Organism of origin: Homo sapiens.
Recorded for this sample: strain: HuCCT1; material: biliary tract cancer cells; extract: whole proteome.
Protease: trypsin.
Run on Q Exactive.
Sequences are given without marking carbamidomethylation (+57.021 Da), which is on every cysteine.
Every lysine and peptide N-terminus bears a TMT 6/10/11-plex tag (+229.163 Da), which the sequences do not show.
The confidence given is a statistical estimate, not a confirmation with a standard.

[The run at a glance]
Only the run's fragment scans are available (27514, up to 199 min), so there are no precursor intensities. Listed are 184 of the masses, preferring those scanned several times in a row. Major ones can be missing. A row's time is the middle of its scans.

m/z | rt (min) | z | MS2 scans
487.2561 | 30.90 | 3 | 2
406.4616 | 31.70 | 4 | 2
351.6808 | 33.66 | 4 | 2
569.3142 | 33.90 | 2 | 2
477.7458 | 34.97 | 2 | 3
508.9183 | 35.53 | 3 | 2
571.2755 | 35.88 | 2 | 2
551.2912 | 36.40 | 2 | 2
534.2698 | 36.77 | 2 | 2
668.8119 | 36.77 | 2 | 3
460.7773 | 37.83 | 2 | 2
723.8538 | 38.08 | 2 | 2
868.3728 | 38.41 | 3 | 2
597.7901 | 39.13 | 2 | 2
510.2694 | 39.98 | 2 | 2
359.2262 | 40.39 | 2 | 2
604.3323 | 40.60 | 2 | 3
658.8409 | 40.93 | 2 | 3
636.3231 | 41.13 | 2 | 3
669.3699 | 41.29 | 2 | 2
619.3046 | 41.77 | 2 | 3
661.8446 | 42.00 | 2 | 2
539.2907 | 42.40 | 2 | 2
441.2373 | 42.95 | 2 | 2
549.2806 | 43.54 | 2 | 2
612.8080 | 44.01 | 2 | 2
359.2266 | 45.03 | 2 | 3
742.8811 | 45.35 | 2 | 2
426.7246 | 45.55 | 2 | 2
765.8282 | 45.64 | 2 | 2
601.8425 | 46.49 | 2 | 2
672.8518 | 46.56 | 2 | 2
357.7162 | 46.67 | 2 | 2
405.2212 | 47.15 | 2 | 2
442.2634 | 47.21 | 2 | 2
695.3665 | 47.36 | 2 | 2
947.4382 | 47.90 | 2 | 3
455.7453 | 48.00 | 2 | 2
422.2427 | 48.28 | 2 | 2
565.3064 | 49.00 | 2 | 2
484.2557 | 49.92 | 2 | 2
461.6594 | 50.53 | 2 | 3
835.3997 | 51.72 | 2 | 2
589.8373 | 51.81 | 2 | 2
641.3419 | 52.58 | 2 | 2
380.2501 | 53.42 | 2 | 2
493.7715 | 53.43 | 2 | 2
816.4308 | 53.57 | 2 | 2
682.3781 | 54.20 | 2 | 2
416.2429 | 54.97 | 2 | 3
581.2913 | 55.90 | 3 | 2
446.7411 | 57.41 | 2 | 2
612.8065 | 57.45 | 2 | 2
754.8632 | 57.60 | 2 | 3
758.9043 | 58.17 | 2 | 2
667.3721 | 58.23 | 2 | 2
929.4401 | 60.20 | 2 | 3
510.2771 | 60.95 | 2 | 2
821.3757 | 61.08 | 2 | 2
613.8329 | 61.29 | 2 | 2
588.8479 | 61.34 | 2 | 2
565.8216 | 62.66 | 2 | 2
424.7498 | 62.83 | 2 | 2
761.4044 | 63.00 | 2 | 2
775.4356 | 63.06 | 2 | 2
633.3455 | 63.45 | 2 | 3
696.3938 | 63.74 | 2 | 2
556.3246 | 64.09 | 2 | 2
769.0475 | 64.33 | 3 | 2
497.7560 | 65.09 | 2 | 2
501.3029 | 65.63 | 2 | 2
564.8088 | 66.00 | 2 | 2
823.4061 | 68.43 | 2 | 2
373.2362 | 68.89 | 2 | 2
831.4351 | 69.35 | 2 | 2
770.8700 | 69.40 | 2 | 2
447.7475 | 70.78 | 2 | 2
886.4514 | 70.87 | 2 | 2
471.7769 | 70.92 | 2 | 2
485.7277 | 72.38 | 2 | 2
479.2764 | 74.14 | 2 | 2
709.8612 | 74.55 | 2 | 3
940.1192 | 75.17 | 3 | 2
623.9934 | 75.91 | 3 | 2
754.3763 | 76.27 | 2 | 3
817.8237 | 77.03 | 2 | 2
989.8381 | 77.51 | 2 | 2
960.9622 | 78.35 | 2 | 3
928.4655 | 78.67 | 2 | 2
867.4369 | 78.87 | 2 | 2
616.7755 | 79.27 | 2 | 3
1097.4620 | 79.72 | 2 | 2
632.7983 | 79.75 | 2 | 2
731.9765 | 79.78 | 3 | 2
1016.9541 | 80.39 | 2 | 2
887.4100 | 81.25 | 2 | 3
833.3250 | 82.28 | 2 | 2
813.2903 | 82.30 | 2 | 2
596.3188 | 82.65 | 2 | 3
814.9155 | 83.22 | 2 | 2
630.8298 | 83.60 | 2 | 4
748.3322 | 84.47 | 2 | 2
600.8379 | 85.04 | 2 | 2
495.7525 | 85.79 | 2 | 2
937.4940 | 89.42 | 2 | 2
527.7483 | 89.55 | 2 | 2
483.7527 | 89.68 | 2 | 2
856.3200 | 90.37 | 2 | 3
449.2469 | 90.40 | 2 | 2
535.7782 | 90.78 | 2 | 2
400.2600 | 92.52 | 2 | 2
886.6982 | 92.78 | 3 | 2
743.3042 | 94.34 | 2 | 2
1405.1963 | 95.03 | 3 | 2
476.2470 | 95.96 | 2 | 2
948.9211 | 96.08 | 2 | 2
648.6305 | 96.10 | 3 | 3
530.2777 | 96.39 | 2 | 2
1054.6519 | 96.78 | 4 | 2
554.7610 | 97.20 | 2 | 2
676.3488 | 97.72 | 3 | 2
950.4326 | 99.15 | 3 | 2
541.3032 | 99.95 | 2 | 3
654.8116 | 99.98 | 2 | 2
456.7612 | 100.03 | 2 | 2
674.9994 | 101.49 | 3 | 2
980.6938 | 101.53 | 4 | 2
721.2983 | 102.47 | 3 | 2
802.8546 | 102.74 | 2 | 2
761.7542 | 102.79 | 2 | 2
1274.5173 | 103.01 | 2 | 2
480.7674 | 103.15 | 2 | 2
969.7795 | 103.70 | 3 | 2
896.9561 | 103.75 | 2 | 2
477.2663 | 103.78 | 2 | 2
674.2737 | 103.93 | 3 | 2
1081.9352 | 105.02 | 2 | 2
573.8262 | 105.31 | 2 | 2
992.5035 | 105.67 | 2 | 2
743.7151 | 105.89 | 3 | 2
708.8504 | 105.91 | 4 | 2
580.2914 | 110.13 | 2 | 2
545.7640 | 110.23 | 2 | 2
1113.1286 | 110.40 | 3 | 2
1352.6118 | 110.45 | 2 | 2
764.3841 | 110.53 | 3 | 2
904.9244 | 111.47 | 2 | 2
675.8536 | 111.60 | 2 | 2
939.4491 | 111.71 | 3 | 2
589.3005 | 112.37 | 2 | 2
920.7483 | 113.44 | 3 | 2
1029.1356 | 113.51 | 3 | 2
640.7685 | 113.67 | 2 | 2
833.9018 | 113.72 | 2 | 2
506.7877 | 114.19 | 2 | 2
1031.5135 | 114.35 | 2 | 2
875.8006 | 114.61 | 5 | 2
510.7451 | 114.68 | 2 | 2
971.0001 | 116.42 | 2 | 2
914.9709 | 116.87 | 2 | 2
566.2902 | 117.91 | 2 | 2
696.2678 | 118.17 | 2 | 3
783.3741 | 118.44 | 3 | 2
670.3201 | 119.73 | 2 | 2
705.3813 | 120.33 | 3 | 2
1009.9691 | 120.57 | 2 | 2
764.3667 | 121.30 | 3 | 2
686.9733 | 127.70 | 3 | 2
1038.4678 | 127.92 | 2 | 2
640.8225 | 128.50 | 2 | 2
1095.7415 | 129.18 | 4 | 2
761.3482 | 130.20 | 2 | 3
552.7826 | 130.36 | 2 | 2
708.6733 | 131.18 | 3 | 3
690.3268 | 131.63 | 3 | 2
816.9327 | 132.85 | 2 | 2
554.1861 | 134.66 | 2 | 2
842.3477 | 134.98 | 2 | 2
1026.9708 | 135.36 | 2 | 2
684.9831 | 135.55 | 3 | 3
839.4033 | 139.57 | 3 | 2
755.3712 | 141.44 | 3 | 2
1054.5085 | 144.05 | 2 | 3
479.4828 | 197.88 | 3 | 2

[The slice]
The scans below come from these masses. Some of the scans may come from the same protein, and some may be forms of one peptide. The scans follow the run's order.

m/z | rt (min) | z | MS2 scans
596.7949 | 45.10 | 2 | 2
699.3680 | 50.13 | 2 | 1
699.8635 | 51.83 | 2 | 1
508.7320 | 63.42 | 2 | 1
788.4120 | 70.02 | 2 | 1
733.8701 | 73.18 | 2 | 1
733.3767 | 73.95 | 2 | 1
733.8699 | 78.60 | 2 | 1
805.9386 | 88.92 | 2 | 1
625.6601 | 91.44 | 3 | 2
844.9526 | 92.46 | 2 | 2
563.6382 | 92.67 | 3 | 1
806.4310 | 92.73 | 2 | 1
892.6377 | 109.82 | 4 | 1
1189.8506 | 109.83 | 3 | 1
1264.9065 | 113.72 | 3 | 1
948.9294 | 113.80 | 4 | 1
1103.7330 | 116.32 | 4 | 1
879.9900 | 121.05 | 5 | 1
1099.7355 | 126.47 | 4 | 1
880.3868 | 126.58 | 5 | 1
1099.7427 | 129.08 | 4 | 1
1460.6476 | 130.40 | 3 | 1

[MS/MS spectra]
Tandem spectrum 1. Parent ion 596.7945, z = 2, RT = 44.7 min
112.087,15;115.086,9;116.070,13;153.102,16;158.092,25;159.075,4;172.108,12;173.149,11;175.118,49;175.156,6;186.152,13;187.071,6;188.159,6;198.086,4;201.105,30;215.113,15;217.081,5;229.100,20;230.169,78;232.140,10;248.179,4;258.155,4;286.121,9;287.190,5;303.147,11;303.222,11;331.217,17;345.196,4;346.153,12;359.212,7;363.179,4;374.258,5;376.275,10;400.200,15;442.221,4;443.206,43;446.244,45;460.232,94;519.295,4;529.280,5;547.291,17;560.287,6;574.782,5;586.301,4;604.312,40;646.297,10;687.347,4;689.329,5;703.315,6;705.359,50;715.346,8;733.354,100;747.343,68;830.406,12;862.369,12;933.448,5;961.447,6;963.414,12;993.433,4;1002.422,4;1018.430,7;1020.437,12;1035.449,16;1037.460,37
Call: TDTGEPMGR [almost certain]
Protein: Heat shock protein HSP 90-alpha (HSP90AA1, P07900)
Annotation: y1 at 175.118, y2 at 232.140, y3 at 363.179, y4 at 460.232, y6 at 646.297, y7 at 747.343, y8 at 862.369, b1 at 331.217, b2 at 446.244, b3 at 547.291, b4 at 604.312, b5 at 733.354, b6 at 830.406, b7 at 961.447, y1-NH3 at 158.092, y2-NH3 at 215.113, y3-NH3 at 346.153, y4-H2O at 442.221, y4-NH3 at 443.206, b3-H2O at 529.280, b4-H2O at 586.301, b5-H2O at 715.346, a1 at 303.222, a3 at 519.295, a5 at 705.359, a7 at 933.448, int(TG) at 159.075, int(GE) at 187.071, int(PM-CO) at 201.105, int(DT) at 217.081, int(PM) at 229.100, int(PMG) at 286.121, immonium R-NH3 at 112.087, intact tag at 230.169

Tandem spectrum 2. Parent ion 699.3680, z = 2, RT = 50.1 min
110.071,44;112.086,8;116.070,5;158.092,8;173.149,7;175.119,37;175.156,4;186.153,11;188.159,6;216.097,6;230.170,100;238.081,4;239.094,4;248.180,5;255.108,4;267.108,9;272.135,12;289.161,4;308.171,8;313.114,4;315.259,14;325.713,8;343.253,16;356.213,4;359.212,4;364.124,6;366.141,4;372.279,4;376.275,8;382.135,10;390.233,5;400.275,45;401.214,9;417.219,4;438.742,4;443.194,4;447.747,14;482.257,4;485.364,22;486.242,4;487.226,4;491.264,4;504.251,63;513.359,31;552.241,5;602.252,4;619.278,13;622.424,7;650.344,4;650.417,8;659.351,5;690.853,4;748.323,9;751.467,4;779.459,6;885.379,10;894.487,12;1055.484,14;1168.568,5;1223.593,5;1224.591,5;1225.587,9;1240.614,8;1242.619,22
Call: LGIHEDSQNR [almost certain]
Protein: Heat shock protein HSP 90-alpha (HSP90AA1, P07900)
Annotation: y1 at 175.119, y2 at 289.161, y3 at 417.219, y4 at 504.251, y5 at 619.278, y6 at 748.323, y7 at 885.379, y7++ at 443.194, y9 at 1055.484, b1 at 343.253, b2 at 400.275, b3 at 513.359, b4 at 650.417, b5 at 779.459, b5++ at 390.233, b6 at 894.487, b6++ at 447.747, b7++ at 491.264, y1-NH3 at 158.092, y2-NH3 at 272.135, y4-H2O at 486.242, y4-NH3 at 487.226, y5-NH3 at 602.252, b6-H2O++ at 438.742, b7-H2O++ at 482.257, a1 at 315.259, a2 at 372.279, a3 at 485.364, a4 at 622.424, a5 at 751.467, prec-NH3++ at 690.853, int(SQ) at 216.097, int(HE) at 267.108, int(GIH) at 308.171, int(HED-H2O) at 364.124, int(HED) at 382.135, immonium H at 110.071, immonium R-NH3 at 112.086, intact tag at 230.170

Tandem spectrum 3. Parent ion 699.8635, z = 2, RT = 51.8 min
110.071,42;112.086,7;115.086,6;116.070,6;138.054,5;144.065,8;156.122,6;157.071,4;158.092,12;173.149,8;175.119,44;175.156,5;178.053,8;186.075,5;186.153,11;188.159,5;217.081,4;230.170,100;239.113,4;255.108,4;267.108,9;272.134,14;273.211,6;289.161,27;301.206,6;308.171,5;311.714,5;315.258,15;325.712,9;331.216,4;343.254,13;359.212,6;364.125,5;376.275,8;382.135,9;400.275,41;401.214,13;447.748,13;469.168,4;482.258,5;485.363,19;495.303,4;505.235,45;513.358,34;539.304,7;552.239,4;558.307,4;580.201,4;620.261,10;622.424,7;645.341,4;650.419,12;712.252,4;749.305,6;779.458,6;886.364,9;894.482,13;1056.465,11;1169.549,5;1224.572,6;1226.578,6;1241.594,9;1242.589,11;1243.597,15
Compared with scan 2, this peptide measures about 0.99 Da heavier. Shared peaks include scan 2's b2, b3, b4, b5, b6, b6++, y1 and y2. Moved by the same mass: that scan's y4 to 505.235, y5 to 620.261, y6 to 749.305, y7 to 886.364, y9 to 1056.465.
Call: LGIHEDSQ[Deamidated]NR [almost certain]
Protein: Heat shock protein HSP 90-alpha (HSP90AA1, P07900)
Annotation: y1 at 175.119, y2 at 289.161, y4 at 505.235, y5 at 620.261, y6 at 749.305, y7 at 886.364, y9 at 1056.465, b1 at 343.254, b2 at 400.275, b3 at 513.358, b4 at 650.419, b5 at 779.458, b6 at 894.482, b6++ at 447.748, y1-NH3 at 158.092, y2-NH3 at 272.134, b7-H2O++ at 482.258, a1 at 315.258, a3 at 485.363, a4 at 622.424, int(SQ[Deamidated]) at 217.081, int(HE-CO) at 239.113, int(HE) at 267.108, int(GIH) at 308.171, int(HED-H2O) at 364.125, int(HED) at 382.135, int(HEDS) at 469.168, immonium H at 110.071, immonium R-NH3 at 112.086, intact tag at 230.170

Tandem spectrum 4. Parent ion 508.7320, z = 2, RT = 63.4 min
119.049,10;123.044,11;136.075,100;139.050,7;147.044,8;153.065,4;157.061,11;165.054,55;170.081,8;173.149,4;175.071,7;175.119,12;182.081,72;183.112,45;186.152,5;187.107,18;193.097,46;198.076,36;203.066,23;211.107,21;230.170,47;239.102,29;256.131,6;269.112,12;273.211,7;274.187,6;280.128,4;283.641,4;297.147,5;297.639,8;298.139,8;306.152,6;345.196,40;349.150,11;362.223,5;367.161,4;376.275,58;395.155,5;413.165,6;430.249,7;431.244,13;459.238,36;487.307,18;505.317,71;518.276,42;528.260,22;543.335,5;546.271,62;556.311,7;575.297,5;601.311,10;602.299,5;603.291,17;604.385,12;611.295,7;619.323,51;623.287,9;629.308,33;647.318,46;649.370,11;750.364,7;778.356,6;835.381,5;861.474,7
Call: DNSTMGY [almost certain]
Protein: Heat shock protein HSP 90-alpha (HSP90AA1, P07900) (or a close relative)
Annotation: y1 at 182.081, y2 at 239.102, b1 at 345.196, b2 at 459.238, b3 at 546.271, b4 at 647.318, b5 at 778.356, b6 at 835.381, b3-H2O at 528.260, b4-H2O at 629.308, a2 at 431.244, a3 at 518.276, a4 at 619.323, a5 at 750.364, immonium Y at 136.075, intact tag at 230.170

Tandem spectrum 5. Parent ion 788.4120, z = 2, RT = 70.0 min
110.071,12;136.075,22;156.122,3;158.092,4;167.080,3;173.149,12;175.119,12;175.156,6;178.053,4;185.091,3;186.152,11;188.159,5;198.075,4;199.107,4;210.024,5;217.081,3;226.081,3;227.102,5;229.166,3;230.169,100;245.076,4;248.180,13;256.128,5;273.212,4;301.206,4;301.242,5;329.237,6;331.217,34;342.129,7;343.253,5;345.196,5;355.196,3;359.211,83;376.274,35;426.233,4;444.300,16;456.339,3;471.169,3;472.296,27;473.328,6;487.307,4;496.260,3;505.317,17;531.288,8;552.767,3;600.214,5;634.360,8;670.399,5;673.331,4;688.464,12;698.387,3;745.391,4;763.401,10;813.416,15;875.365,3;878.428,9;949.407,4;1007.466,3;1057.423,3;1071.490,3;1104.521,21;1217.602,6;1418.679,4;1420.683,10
Call: ELPEDEEEK [almost certain]
Protein: Heat shock protein HSP 90-alpha (HSP90AA1, P07900) (or a close relative)
Annotation: y1 at 376.274, y2 at 505.317, y3 at 634.360, y4 at 763.401, y5 at 878.428, y6 at 1007.466, y7 at 1104.521, y7++ at 552.767, y8 at 1217.602, b1 at 359.211, b2 at 472.296, b4 at 698.387, b5 at 813.416, y2-H2O at 487.307, y4-H2O at 745.391, a1 at 331.217, a2 at 444.300, a4 at 670.399, int(PE-CO) at 199.107, int(ED-CO) at 217.081, int(PE) at 227.102, int(ED) at 245.076, int(PED) at 342.129, int(PEDE) at 471.169, int(PEDEE) at 600.214, intact tag at 230.169

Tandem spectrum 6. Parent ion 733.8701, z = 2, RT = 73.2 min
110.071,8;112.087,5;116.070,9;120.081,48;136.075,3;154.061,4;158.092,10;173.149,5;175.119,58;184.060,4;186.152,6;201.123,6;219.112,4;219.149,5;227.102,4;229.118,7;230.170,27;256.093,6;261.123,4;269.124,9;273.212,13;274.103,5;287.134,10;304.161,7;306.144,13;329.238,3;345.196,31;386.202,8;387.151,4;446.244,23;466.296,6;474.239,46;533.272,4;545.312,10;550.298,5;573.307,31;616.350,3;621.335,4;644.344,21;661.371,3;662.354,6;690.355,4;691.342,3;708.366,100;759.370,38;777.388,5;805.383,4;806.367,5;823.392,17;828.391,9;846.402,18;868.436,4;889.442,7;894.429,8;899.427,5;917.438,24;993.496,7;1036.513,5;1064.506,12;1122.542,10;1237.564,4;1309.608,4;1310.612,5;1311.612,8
Call: DQ[Deamidated]VAN[Deamidated]SAFVER [almost certain]
Protein: Heat shock protein HSP 90-alpha (HSP90AA1, P07900)
Annotation: y1 at 175.119, y2 at 304.161, y4 at 550.298, y5 at 621.335, y6 at 708.366, y7 at 823.392, y8 at 894.429, y9 at 993.496, y10 at 1122.542, b1 at 345.196, b2 at 474.239, b3 at 573.307, b4 at 644.344, b5 at 759.370, b6 at 846.402, b7 at 917.438, b8 at 1064.506, y1-NH3 at 158.092, y2-NH3 at 287.134, y3-NH3 at 386.202, y4-NH3 at 533.272, y6-H2O at 690.355, y6-NH3 at 691.342, y7-H2O at 805.383, y7-NH3 at 806.367, b6-H2O at 828.391, b7-H2O at 899.427, a2 at 446.244, a3 at 545.312, a4 at 616.350, a7 at 889.442, a8 at 1036.513, int(Q[Deamidated]V-CO) at 201.123, int(AF) at 219.112, int(Q[Deamidated]V) at 229.118, int(AN[Deamidated]S-H2O) at 256.093, int(AN[Deamidated]S) at 274.103, int(SAF) at 306.144, immonium R-NH3 at 112.087, immonium F at 120.081, intact tag at 230.170

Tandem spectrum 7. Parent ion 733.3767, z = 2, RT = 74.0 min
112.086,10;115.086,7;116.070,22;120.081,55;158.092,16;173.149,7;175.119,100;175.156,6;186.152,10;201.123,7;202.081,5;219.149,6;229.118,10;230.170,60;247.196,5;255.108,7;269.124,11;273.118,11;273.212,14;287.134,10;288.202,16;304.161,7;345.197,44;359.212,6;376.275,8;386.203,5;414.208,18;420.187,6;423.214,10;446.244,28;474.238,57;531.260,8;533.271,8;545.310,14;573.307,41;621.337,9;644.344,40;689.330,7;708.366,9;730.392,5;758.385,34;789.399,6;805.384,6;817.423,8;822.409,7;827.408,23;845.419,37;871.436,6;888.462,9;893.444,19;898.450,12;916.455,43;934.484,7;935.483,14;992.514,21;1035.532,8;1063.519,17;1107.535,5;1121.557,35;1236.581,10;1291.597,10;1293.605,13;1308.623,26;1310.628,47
Relative to scan 6, this peptide measures about 0.99 Da lighter. The peaks in common include scan 6's b1, b2, b3, b4, y1, y2, y5 and y6. Shifted by that mass: that scan's b5 to 758.385, b6 to 845.419, b7 to 916.455, b8 to 1063.519, y7 to 822.409.
Call: DQ[Deamidated]VANSAFVER [almost certain]
Protein: Heat shock protein HSP 90-alpha (HSP90AA1, P07900)
Annotation: y1 at 175.119, y2 at 304.161, y5 at 621.337, y6 at 708.366, y7 at 822.409, y8 at 893.444, y9 at 992.514, y10 at 1121.557, b1 at 345.197, b2 at 474.238, b3 at 573.307, b4 at 644.344, b5 at 758.385, b6 at 845.419, b7 at 916.455, b8 at 1063.519, y1-NH3 at 158.092, y2-NH3 at 287.134, y3-NH3 at 386.203, y4-NH3 at 533.271, y7-NH3 at 805.384, b6-H2O at 827.408, b7-H2O at 898.450, a2 at 446.244, a3 at 545.310, a5 at 730.392, a6 at 817.423, a7 at 888.462, a8 at 1035.532, int(Q[Deamidated]V-CO) at 201.123, int(NS) at 202.081, int(Q[Deamidated]V) at 229.118, int(ANS-H2O) at 255.108, int(ANS) at 273.118, int(NSAF) at 420.187, immonium R-NH3 at 112.086, immonium F at 120.081, intact tag at 230.170

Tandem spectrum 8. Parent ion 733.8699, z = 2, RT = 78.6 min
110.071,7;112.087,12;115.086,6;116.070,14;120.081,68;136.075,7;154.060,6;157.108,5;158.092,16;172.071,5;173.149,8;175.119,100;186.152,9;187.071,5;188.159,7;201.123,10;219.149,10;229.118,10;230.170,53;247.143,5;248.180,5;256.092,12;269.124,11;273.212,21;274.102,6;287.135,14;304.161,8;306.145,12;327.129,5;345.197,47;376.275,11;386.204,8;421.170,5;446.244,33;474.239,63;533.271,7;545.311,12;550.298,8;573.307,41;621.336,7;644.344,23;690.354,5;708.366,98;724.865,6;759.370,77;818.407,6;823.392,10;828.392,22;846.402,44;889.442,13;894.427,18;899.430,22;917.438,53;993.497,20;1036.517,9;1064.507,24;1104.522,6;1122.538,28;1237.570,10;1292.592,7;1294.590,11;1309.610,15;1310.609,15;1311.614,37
Same precursor as scan 6, but 5 min later. The peaks in common include that scan's y2, y4, y5, y6, y7, y8, y9 and y10.
Call: DQ[Deamidated]VAN[Deamidated]SAFVER [almost certain]
Protein: Heat shock protein HSP 90-alpha (HSP90AA1, P07900)
Annotation: y1 at 175.119, y2 at 304.161, y4 at 550.298, y5 at 621.336, y6 at 708.366, y7 at 823.392, y8 at 894.427, y9 at 993.497, y10 at 1122.538, b1 at 345.197, b2 at 474.239, b3 at 573.307, b4 at 644.344, b5 at 759.370, b6 at 846.402, b7 at 917.438, b8 at 1064.507, y1-H2O at 157.108, y1-NH3 at 158.092, y2-NH3 at 287.135, y3-NH3 at 386.204, y4-NH3 at 533.271, y6-H2O at 690.354, y10-H2O at 1104.522, b6-H2O at 828.392, b7-H2O at 899.430, a2 at 446.244, a3 at 545.311, a6 at 818.407, a7 at 889.442, a8 at 1036.517, prec-H2O++ at 724.865, int(AN[Deamidated]) at 187.071, int(Q[Deamidated]V-CO) at 201.123, int(FV-CO) at 219.149, int(Q[Deamidated]V) at 229.118, int(FV) at 247.143, int(AN[Deamidated]S-H2O) at 256.092, int(AN[Deamidated]S) at 274.102, int(SAF) at 306.145, int(N[Deamidated]SAF) at 421.170, immonium R-NH3 at 112.087, immonium F at 120.081, intact tag at 230.170

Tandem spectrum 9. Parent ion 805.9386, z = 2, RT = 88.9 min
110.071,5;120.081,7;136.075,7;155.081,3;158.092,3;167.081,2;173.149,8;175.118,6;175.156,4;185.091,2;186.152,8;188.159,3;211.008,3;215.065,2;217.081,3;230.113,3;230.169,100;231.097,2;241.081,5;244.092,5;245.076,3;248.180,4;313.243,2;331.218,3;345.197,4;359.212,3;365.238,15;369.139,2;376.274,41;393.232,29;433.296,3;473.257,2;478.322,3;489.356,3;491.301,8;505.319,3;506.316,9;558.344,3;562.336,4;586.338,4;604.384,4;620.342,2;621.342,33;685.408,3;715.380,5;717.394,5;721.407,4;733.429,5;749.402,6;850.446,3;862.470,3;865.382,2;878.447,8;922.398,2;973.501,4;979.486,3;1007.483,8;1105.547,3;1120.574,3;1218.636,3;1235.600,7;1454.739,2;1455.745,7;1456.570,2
Call: YIDQEELN[Deamidated]K [almost certain]
Protein: Heat shock protein HSP 90-alpha (HSP90AA1, P07900) (or a close relative)
Annotation: y1 at 376.274, y2 at 491.301, y3 at 604.384, y4 at 733.429, y5 at 862.470, y7 at 1105.547, y8 at 1218.636, b1 at 393.232, b2 at 506.316, b3 at 621.342, b4 at 749.402, b5 at 878.447, b6 at 1007.483, b7 at 1120.574, b8 at 1235.600, y6-NH3 at 973.501, a1 at 365.238, a2 at 478.322, a4 at 721.407, a5 at 850.446, a6 at 979.486, int(DQ) at 244.092, immonium Y at 136.075, intact tag at 230.169

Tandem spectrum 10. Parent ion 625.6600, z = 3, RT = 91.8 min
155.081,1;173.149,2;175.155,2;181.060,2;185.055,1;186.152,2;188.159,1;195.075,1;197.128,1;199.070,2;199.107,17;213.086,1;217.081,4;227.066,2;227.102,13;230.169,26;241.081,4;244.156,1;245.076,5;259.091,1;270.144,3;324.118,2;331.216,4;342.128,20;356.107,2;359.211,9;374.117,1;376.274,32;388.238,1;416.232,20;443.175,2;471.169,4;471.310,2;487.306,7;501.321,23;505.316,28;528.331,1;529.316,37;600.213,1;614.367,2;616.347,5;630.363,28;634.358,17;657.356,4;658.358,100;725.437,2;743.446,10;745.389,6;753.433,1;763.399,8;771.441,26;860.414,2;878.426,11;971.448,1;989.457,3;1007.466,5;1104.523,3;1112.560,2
Relative to scan 5, the neutral mass is about 299.15 Da heavier. Shared peaks include scan 5's b1, y1, y2, y3, y4, y5, y6 and y7. Shifted by that mass: scan 5's b2 to 771.441 (b5 here), b5 to 1112.560 (b8 here).
Call: EGLELPEDEEEK [almost certain]
Protein: Heat shock protein HSP 90-alpha (HSP90AA1, P07900) (or a close relative)
Annotation: y1 at 376.274, y2 at 505.316, y3 at 634.358, y4 at 763.399, y5 at 878.426, y6 at 1007.466, y7 at 1104.523, b1 at 359.211, b2 at 416.232, b3 at 529.316, b4 at 658.358, b5 at 771.441, b8 at 1112.560, y2-H2O at 487.306, y2-H2O++ at 244.156, y3-H2O at 616.347, y4-H2O at 745.389, y5-H2O at 860.414, y6-H2O at 989.457, b5-H2O at 753.433, a1 at 331.216, a2 at 388.238, a3 at 501.321, a4 at 630.363, a5 at 743.446, int(PE-CO) at 199.107, int(ED-CO) at 217.081, int(ED-H2O) at 227.066, int(PE) at 227.102, int(EE-H2O) at 241.081, int(ED) at 245.076, int(EE) at 259.091, int(PED-H2O) at 324.118, int(PED) at 342.128, int(EDE-H2O) at 356.107, int(EDE) at 374.117, int(PEDE) at 471.169, int(PEDEE) at 600.213, intact tag at 230.169

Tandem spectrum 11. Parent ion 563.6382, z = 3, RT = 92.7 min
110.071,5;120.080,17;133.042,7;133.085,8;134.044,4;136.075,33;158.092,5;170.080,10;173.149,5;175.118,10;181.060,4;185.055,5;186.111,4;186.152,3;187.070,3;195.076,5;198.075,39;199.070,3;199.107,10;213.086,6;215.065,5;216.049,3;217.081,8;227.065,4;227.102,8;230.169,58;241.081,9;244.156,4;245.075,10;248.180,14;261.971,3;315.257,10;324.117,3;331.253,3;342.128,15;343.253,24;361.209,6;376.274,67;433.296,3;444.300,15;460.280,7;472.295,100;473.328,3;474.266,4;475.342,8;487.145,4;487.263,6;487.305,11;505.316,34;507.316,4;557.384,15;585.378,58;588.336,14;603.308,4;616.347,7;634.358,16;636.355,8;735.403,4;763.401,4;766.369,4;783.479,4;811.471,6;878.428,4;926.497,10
Relative to scan 5, the neutral mass is about 113.08 Da heavier. The peaks in common include scan 5's y1, y2, y3, y4 and y5. Shifted by that mass: scan 5's b1 to 472.295 (b2 here), b2 to 585.378 (b3 here), b4 to 811.471 (b5 here), b5 to 926.497 (b6 here).
Call: LELPEDEEEK [almost certain]
Protein: Heat shock protein HSP 90-alpha (HSP90AA1, P07900) (or a close relative)
Annotation: y1 at 376.274, y2 at 505.316, y3 at 634.358, y4 at 763.401, y5 at 878.428, b1 at 343.253, b2 at 472.295, b3 at 585.378, b5 at 811.471, b6 at 926.497, y2-H2O at 487.305, y2-H2O++ at 244.156, y3-H2O at 616.347, a1 at 315.257, a2 at 444.300, a3 at 557.384, a5 at 783.479, int(PE-CO) at 199.107, int(ED-CO) at 217.081, int(ED-H2O) at 227.065, int(PE) at 227.102, int(ED) at 245.075, int(PED-H2O) at 324.117, int(PED) at 342.128, intact tag at 230.169

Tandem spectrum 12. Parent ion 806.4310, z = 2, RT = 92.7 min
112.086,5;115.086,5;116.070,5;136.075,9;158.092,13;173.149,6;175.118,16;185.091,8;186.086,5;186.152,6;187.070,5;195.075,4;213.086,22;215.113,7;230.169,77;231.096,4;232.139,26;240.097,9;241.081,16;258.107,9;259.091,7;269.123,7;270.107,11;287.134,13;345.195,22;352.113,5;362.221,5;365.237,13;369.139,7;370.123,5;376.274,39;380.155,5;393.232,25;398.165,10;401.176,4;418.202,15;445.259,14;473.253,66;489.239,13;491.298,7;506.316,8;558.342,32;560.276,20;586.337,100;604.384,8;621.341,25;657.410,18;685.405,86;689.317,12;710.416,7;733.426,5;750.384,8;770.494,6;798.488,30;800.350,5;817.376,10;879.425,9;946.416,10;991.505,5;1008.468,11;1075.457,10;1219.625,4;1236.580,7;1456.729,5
Compared with scan 9, the neutral mass is about 0.98 Da heavier. Recurring here: scan 9's b1, b2, b3, y1, y2, y3 and y4. Shifted by that mass: scan 9's b4 to 750.384, b5 to 879.425, b6 to 1008.468, b8 to 1236.580, y8 to 1219.625.
Call: YIDQ[Deamidated]EELN[Deamidated]K [almost certain]
Protein: Heat shock protein HSP 90-alpha (HSP90AA1, P07900) (or a close relative)
Annotation: y1 at 376.274, y2 at 491.298, y3 at 604.384, y4 at 733.426, y6 at 991.505, y8 at 1219.625, b1 at 393.232, b2 at 506.316, b3 at 621.341, b4 at 750.384, b5 at 879.425, b6 at 1008.468, b8 at 1236.580, a1 at 365.237, immonium Y at 136.075, intact tag at 230.169

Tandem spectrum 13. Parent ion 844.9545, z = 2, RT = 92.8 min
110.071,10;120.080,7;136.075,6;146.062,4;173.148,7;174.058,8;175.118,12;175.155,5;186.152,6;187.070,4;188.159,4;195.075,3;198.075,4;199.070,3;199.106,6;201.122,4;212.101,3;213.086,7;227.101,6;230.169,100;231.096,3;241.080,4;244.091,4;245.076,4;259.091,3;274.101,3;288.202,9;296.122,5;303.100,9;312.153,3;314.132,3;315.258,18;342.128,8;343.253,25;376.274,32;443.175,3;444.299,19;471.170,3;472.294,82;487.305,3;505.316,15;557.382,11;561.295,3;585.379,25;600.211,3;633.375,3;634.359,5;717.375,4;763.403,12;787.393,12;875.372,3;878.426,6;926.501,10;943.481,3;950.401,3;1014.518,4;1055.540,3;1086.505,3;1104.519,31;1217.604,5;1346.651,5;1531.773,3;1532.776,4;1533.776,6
The same neutral mass as scan 11, at another charge and at about the same time. The peaks in common include scan 11's b2, b3, b6, y1, y2, y3, y4 and y5.
Call: LELPEDEEEK [almost certain]
Protein: Heat shock protein HSP 90-alpha (HSP90AA1, P07900) (or a close relative)
Annotation: y1 at 376.274, y2 at 505.316, y3 at 634.359, y4 at 763.403, y5 at 878.426, y7 at 1104.519, y8 at 1217.604, y9 at 1346.651, b1 at 343.253, b2 at 472.294, b3 at 585.379, b6 at 926.501, b7 at 1055.540, y2-H2O at 487.305, y7-H2O at 1086.505, a1 at 315.258, a2 at 444.299, a3 at 557.382, int(PE-CO) at 199.106, int(PE) at 227.101, int(EE-CO) at 231.096, int(EE-H2O) at 241.080, int(ED) at 245.076, int(EE) at 259.091, int(PED) at 342.128, int(PEDE) at 471.170, int(PEDEE) at 600.211, intact tag at 230.169

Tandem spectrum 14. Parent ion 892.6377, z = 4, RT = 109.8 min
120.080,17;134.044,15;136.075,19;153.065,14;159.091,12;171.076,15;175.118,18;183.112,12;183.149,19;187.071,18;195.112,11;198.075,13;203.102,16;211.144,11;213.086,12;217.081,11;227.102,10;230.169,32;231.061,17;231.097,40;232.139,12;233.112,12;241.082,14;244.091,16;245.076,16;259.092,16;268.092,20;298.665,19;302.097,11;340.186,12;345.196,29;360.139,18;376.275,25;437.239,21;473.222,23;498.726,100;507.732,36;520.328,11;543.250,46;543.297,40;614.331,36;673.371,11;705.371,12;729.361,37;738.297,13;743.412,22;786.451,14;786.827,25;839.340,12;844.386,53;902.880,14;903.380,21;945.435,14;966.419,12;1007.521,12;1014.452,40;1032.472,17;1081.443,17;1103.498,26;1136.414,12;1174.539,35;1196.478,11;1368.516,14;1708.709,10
Call: DPTADDTSAAVTEEMPPLEGDDDTSRMEEVD [almost certain]
Protein: Heat shock protein HSP 90-alpha (HSP90AA1, P07900)
Annotation: y1 at 134.044, y2 at 233.112, y8 at 966.419, y9 at 1081.443, y10 at 1196.478, y12 at 1368.516, y16++ at 902.880, b1 at 345.196, b3 at 543.297, b4 at 614.331, b5 at 729.361, b6 at 844.386, b7 at 945.435, b8 at 1032.472, b9 at 1103.498, b10 at 1174.539, b8-H2O at 1014.452, int(ADD) at 302.097, int(PLE) at 340.186, int(TEE) at 360.139, int(PPLE) at 437.239, intact tag at 230.169, y16++ isotope at 903.380

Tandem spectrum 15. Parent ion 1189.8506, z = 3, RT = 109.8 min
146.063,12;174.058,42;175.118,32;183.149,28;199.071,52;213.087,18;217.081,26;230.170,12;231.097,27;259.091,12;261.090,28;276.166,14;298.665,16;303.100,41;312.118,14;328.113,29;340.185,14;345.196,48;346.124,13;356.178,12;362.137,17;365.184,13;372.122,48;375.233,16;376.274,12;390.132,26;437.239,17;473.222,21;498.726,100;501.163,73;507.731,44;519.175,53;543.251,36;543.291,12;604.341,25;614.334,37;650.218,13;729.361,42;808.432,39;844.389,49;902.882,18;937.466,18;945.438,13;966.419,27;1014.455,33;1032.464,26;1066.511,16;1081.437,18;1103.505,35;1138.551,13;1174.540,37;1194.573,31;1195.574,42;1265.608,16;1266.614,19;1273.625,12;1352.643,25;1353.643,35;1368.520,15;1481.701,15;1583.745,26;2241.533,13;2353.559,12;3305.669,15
The same neutral mass as scan 14, in a different charge state and at about the same time. Recurring here: that scan's b7, b8, b9, b10, y8, y9, y12 and y16++.
Call: DPTADDTSAAVTEEMPPLEGDDDTSRMEEVD [highly likely]
Protein: Heat shock protein HSP 90-alpha (HSP90AA1, P07900)
Annotation: y8 at 966.419, y9 at 1081.437, y12 at 1368.520, y16++ at 902.882, b1 at 345.196, b3 at 543.291, b4 at 614.334, b5 at 729.361, b6 at 844.389, b7 at 945.438, b8 at 1032.464, b9 at 1103.505, b10 at 1174.540, b8-H2O at 1014.455, int(PLE) at 340.185, int(EEM-H2O) at 372.122, int(EEM) at 390.132, int(PPLE) at 437.239, intact tag at 230.170

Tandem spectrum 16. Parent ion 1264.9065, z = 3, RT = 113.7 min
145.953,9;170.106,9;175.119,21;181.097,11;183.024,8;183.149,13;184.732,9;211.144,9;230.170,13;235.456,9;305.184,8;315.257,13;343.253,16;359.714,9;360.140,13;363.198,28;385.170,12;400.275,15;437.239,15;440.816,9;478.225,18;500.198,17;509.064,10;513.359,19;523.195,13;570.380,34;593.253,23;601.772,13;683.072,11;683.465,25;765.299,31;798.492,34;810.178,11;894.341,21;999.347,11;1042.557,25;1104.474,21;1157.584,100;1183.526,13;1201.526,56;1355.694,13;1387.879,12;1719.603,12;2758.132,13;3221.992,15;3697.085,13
Call: LGLGIDEDDPTADDTSAAVTEEM[Oxidation]PPLEGDDDTSR [almost certain]
Protein: Heat shock protein HSP 90-alpha (HSP90AA1, P07900)
Annotation: y1 at 175.119, y3 at 363.198, y4 at 478.225, y5 at 593.253, y7 at 765.299, y8 at 894.341, y10 at 1104.474, y11 at 1201.526, b1 at 343.253, b2 at 400.275, b3 at 513.359, b4 at 570.380, b5 at 683.465, b6 at 798.492, b8 at 1042.557, b9 at 1157.584, b11 at 1355.694, y11-H2O at 1183.526, a1 at 315.257, int(PL-CO) at 183.149, int(PL) at 211.144, int(TEE) at 360.140, int(DPTA) at 385.170, int(PPLE) at 437.239, int(PTADD) at 500.198, intact tag at 230.170

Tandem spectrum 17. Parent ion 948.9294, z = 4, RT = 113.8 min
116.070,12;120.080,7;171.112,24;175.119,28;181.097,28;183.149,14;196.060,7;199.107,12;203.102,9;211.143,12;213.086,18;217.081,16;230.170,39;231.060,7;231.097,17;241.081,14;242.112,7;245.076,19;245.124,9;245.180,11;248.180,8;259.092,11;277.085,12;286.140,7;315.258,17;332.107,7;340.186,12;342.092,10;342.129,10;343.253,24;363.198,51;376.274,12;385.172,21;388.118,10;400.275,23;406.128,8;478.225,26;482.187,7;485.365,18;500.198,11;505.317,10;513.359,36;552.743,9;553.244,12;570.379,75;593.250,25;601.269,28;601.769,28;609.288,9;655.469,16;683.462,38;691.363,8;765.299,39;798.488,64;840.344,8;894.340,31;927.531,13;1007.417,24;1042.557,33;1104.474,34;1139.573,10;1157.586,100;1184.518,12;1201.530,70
The same neutral mass as scan 16, at another charge and at about the same time. Shared peaks include scan 16's y1, y3, y4, y5, y7, y8, y10 and y11.
Call: LGLGIDEDDPTADDTSAAVTEEM[Oxidation]PPLEGDDDTSR [almost certain]
Protein: Heat shock protein HSP 90-alpha (HSP90AA1, P07900)
Annotation: y1 at 175.119, y3 at 363.198, y4 at 478.225, y5 at 593.250, y7 at 765.299, y8 at 894.340, y9 at 1007.417, y10 at 1104.474, y10++ at 552.743, y11 at 1201.530, y11++ at 601.269, b1 at 343.253, b2 at 400.275, b3 at 513.359, b4 at 570.379, b5 at 683.462, b6 at 798.488, b7 at 927.531, b8 at 1042.557, b9 at 1157.586, y2-NH3 at 245.124, b9-H2O at 1139.573, a1 at 315.258, a3 at 485.365, a5 at 655.469, int(GL) at 171.112, int(PT-H2O) at 181.097, int(PL-CO) at 183.149, int(PT) at 199.107, int(TE-CO) at 203.102, int(PL) at 211.143, int(DP) at 213.086, int(DT) at 217.081, int(DD) at 231.060, int(TE) at 231.097, int(EE-H2O) at 241.081, int(DE) at 245.076, int(EE) at 259.092, int(EM[Oxidation]) at 277.085, int(GID) at 286.140, int(DDT) at 332.107, int(PLE) at 340.186, int(DPTA) at 385.172, int(EEM[Oxidation]-H2O) at 388.118, int(EEM[Oxidation]) at 406.128, int(PTADD) at 500.198, int(PPLEGD) at 609.288, intact tag at 230.170, y10++ isotope at 553.244, y11++ isotope at 601.769

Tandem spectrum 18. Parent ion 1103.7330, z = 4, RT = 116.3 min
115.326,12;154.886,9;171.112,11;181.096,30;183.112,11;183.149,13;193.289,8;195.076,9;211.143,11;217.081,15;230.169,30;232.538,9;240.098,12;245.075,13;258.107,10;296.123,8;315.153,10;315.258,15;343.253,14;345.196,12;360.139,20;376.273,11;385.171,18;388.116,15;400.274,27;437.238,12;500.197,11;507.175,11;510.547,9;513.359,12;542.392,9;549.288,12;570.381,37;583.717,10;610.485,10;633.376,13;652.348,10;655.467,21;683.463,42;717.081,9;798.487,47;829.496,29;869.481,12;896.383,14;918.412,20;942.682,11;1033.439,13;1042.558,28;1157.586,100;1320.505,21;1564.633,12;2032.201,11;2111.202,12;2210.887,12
Against scan 16, this peptide measures about 619.21 Da heavier. Recurring here: that scan's b1, b2, b3, b4, b5, b6, b8 and b9.
Call: LGLGIDEDDPTADDTSAAVTEEM[Oxidation]PPLEGDDDTSRM[Oxidation]EEVD [about even]
Protein: Heat shock protein HSP 90-alpha (HSP90AA1, P07900), if the peptide is right
Annotation: b1 at 343.253, b2 at 400.274, b3 at 513.359, b4 at 570.381, b5 at 683.463, b6 at 798.487, b8 at 1042.558, b9 at 1157.586, y8-CH4SO at 918.412, y9-CH4SO at 1033.439, y12-CH4SO at 1320.505, a1 at 315.258, a5 at 655.467, int(TEE) at 360.139, int(DPTA) at 385.171, int(PPLE) at 437.238, int(PTADD) at 500.197, int(TEEM[Oxidation]) at 507.175, intact tag at 230.169

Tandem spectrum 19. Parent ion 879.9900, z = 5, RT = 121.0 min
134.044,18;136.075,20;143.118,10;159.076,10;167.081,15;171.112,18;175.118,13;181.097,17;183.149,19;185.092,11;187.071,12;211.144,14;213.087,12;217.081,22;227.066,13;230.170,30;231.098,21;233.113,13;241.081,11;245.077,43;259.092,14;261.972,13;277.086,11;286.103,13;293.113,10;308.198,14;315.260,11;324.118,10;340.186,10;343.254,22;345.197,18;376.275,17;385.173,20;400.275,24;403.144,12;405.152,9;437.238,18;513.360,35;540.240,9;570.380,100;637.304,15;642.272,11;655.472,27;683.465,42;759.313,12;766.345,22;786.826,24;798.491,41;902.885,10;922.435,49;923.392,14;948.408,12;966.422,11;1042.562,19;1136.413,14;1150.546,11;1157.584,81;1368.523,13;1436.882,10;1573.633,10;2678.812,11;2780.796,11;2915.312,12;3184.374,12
Against scan 16, the neutral mass is about 603.22 Da heavier. Recurring here: scan 16's b1, b2, b3, b4, b5, b6, b8 and b9. Moved by the same mass: scan 16's y3 to 966.422 (y8 here), y7 to 1368.523 (y12 here).
Call: LGLGIDEDDPTADDTSAAVTEEM[Oxidation]PPLEGDDDTSRMEEVD [highly likely]
Protein: Heat shock protein HSP 90-alpha (HSP90AA1, P07900)
Annotation: y1 at 134.044, y2 at 233.113, y8 at 966.422, y12 at 1368.523, y16++ at 902.885, b1 at 343.254, b2 at 400.275, b3 at 513.360, b4 at 570.380, b5 at 683.465, b6 at 798.491, b8 at 1042.562, b9 at 1157.584, y8-H2O at 948.408, a1 at 315.260, a5 at 655.472, int(PPL) at 308.198, int(PLE) at 340.186, int(DPTA) at 385.173, int(TADD) at 403.144, int(PPLE) at 437.238, intact tag at 230.170

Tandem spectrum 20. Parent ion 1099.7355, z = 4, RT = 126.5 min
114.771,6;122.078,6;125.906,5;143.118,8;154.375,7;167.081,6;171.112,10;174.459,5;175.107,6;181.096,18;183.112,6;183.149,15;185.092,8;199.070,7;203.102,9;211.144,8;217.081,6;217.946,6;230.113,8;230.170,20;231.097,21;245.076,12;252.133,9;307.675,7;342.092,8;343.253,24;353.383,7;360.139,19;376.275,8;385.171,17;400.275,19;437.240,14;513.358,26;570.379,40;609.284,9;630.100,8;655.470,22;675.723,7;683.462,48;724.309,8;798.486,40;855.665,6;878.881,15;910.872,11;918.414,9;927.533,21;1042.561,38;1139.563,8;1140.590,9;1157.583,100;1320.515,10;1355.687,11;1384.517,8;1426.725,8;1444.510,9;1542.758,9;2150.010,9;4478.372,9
The same neutral mass as scan 19, at another charge, but 5 min later. A modification may sit on another residue here, which would move the fragments between the two sites. Shared peaks include that scan's b1, b2, b3, b4, b5, b6, b8 and b9.
Call: LGLGIDEDDPTADDTSAAVTEEMPPLEGDDDTSRM[Oxidation]EEVD [highly likely]
Protein: Heat shock protein HSP 90-alpha (HSP90AA1, P07900)
Annotation: y12 at 1384.517, y16++ at 910.872, b1 at 343.253, b2 at 400.275, b3 at 513.358, b4 at 570.379, b5 at 683.462, b6 at 798.486, b7 at 927.533, b8 at 1042.561, b9 at 1157.583, b11 at 1355.687, b12 at 1426.725, y8-CH4SO at 918.414, y12-CH4SO at 1320.515, y16-CH4SO++ at 878.881, b9-H2O at 1139.563, a5 at 655.470, int(GL-CO) at 143.118, int(GL) at 171.112, int(PL-CO) at 183.149, int(DT-H2O) at 199.070, int(TE-CO) at 203.102, int(PL) at 211.144, int(DT) at 217.081, int(SAA) at 230.113, int(TE) at 231.097, int(DE) at 245.076, int(TEE) at 360.139, int(DPTA) at 385.171, int(PPLE) at 437.240, int(PPLEGD) at 609.284, intact tag at 230.170

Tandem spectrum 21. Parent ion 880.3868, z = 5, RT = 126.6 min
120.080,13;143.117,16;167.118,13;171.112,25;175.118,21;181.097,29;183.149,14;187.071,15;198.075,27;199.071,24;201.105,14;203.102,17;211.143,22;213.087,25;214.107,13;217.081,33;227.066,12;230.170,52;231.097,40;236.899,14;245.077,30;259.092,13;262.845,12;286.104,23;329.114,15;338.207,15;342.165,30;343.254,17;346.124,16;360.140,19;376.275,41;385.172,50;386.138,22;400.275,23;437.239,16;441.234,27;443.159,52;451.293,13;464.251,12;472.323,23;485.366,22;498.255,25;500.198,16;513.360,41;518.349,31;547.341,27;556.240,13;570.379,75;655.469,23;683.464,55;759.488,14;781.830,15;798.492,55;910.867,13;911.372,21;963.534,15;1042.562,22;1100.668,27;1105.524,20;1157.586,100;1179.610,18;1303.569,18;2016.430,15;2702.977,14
Call: LGLGIDEDDPTADDTSAAVTEEMPPLEGDDDTSRM[Oxidation]EEVD selected as M+2 [about even]; else LGLGIDEDDPTADDTSAAVTEEM[Oxidation]PPLEGDDDTSRMEEVD selected as M+2 [less likely]
The peaks do not settle the modification site.
Protein: Heat shock protein HSP 90-alpha (HSP90AA1, P07900), if the peptide is right
Annotation (first sequence): b1 at 343.254, b2 at 400.275, b3 at 513.360, b4 at 570.379, b5 at 683.464, b6 at 798.492, b8 at 1042.562, b9 at 1157.586, a3 at 485.366, a5 at 655.469, int(TEE) at 360.140, int(DPTA) at 385.172, int(PPLE) at 437.239, int(PTADD) at 500.198, intact tag at 230.170

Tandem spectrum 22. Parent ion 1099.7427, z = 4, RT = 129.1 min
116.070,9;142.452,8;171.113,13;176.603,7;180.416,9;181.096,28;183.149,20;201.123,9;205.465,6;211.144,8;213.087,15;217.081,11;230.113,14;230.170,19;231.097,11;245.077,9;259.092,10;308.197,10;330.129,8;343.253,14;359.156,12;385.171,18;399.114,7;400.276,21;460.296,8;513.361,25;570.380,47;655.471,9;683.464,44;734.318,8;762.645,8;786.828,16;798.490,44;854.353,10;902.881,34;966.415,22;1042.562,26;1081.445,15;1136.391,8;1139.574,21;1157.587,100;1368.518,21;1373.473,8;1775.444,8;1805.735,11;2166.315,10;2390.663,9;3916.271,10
The same neutral mass as scan 19, in a different charge state, but 8 min later. Shared peaks include scan 19's b4, b5, b6, b8, b9, y8, y12 and y16++.
Call: LGLGIDEDDPTADDTSAAVTEEM[Oxidation]PPLEGDDDTSRMEEVD [highly likely]
Protein: Heat shock protein HSP 90-alpha (HSP90AA1, P07900)
Annotation: y8 at 966.415, y9 at 1081.445, y12 at 1368.518, y15++ at 854.353, y16++ at 902.881, b1 at 343.253, b2 at 400.276, b3 at 513.361, b4 at 570.380, b5 at 683.464, b6 at 798.490, b8 at 1042.562, b9 at 1157.587, b9-H2O at 1139.574, a5 at 655.471, int(GL) at 171.113, int(PL-CO) at 183.149, int(VT) at 201.123, int(PL) at 211.144, int(DP) at 213.087, int(DT) at 217.081, int(SAA) at 230.113, int(TE) at 231.097, int(DE) at 245.077, int(EE) at 259.092, int(PPL) at 308.197, int(DPTA) at 385.171, intact tag at 230.170

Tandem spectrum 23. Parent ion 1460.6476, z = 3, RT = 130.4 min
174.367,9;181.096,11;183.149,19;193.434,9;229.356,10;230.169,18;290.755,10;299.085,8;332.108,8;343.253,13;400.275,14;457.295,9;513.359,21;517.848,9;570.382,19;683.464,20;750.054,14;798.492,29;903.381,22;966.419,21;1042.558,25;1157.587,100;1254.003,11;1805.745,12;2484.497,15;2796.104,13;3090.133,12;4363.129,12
Compared with scan 20, this peptide measures about 15.99 Da lighter. The peaks in common include scan 20's b1, b2, b3, b4, b5, b6, b8 and b9.
Call: LGLGIDEDDPTADDTSAAVTEEMPPLEGDDDTSRMEEVD [about even]
Protein: Heat shock protein HSP 90-alpha (HSP90AA1, P07900), if the peptide is right
Annotation: y8 at 966.419, b1 at 343.253, b2 at 400.275, b3 at 513.359, b4 at 570.382, b5 at 683.464, b6 at 798.492, b8 at 1042.558, b9 at 1157.587, int(DDT) at 332.108, intact tag at 230.169

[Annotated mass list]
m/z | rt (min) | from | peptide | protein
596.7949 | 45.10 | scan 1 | TDTGEPMGR | HSP90AA1
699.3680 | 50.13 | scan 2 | LGIHEDSQNR | HSP90AA1
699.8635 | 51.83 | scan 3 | LGIHEDSQ[Deamidated]NR | HSP90AA1
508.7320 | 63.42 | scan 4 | DNSTMGY | HSP90AA1 (or a close relative)
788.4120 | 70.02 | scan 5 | ELPEDEEEK | HSP90AA1 (or a close relative)
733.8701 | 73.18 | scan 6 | DQ[Deamidated]VAN[Deamidated]SAFVER | HSP90AA1
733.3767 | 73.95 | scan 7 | DQ[Deamidated]VANSAFVER | HSP90AA1
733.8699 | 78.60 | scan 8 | DQ[Deamidated]VAN[Deamidated]SAFVER | HSP90AA1
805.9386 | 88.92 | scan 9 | YIDQEELN[Deamidated]K | HSP90AA1 (or a close relative)
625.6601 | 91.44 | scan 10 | EGLELPEDEEEK | HSP90AA1 (or a close relative)
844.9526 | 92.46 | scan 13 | LELPEDEEEK | HSP90AA1 (or a close relative)
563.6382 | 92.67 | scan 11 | LELPEDEEEK | HSP90AA1 (or a close relative)
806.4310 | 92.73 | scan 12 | YIDQ[Deamidated]EELN[Deamidated]K | HSP90AA1 (or a close relative)
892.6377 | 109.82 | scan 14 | DPTADDTSAAVTEEMPPLEGDDDTSRMEEVD | HSP90AA1
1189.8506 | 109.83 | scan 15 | DPTADDTSAAVTEEMPPLEGDDDTSRMEEVD | HSP90AA1
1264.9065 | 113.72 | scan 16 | LGLGIDEDDPTADDTSAAVTEEM[Oxidation]PPLEGDDDTSR | HSP90AA1
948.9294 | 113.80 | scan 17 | LGLGIDEDDPTADDTSAAVTEEM[Oxidation]PPLEGDDDTSR | HSP90AA1
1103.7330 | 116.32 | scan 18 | LGLGIDEDDPTADDTSAAVTEEM[Oxidation]PPLEGDDDTSRM[Oxidation]EEVD (uncertain) | HSP90AA1, if the peptide is right
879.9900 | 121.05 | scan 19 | LGLGIDEDDPTADDTSAAVTEEM[Oxidation]PPLEGDDDTSRMEEVD | HSP90AA1
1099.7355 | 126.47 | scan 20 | LGLGIDEDDPTADDTSAAVTEEMPPLEGDDDTSRM[Oxidation]EEVD | HSP90AA1
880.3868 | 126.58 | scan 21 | LGLGIDEDDPTADDTSAAVTEEMPPLEGDDDTSRM[Oxidation]EEVD selected as M+2 (only a guess) | HSP90AA1, if the peptide is right
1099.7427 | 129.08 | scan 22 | LGLGIDEDDPTADDTSAAVTEEM[Oxidation]PPLEGDDDTSRMEEVD | HSP90AA1
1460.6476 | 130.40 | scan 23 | LGLGIDEDDPTADDTSAAVTEEMPPLEGDDDTSRMEEVD (uncertain) | HSP90AA1, if the peptide is right

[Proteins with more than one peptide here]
- Scans 1, 2, 3, 4, 5, 6, 7, 8, 9, 10, 11, 12, 13, 14, 15, 16, 17, 19, 20 and 22: 11 peptides of Heat shock protein HSP 90-alpha (HSP90AA1, P07900). These scans cover residues 174-182, 284-292, 447-456, 500-510, 547-558, 621-627 and 694-732 of its 732 residues. 5 of the peptides could also come from a close relative. Scans 18, 21 and 23 may belong here too.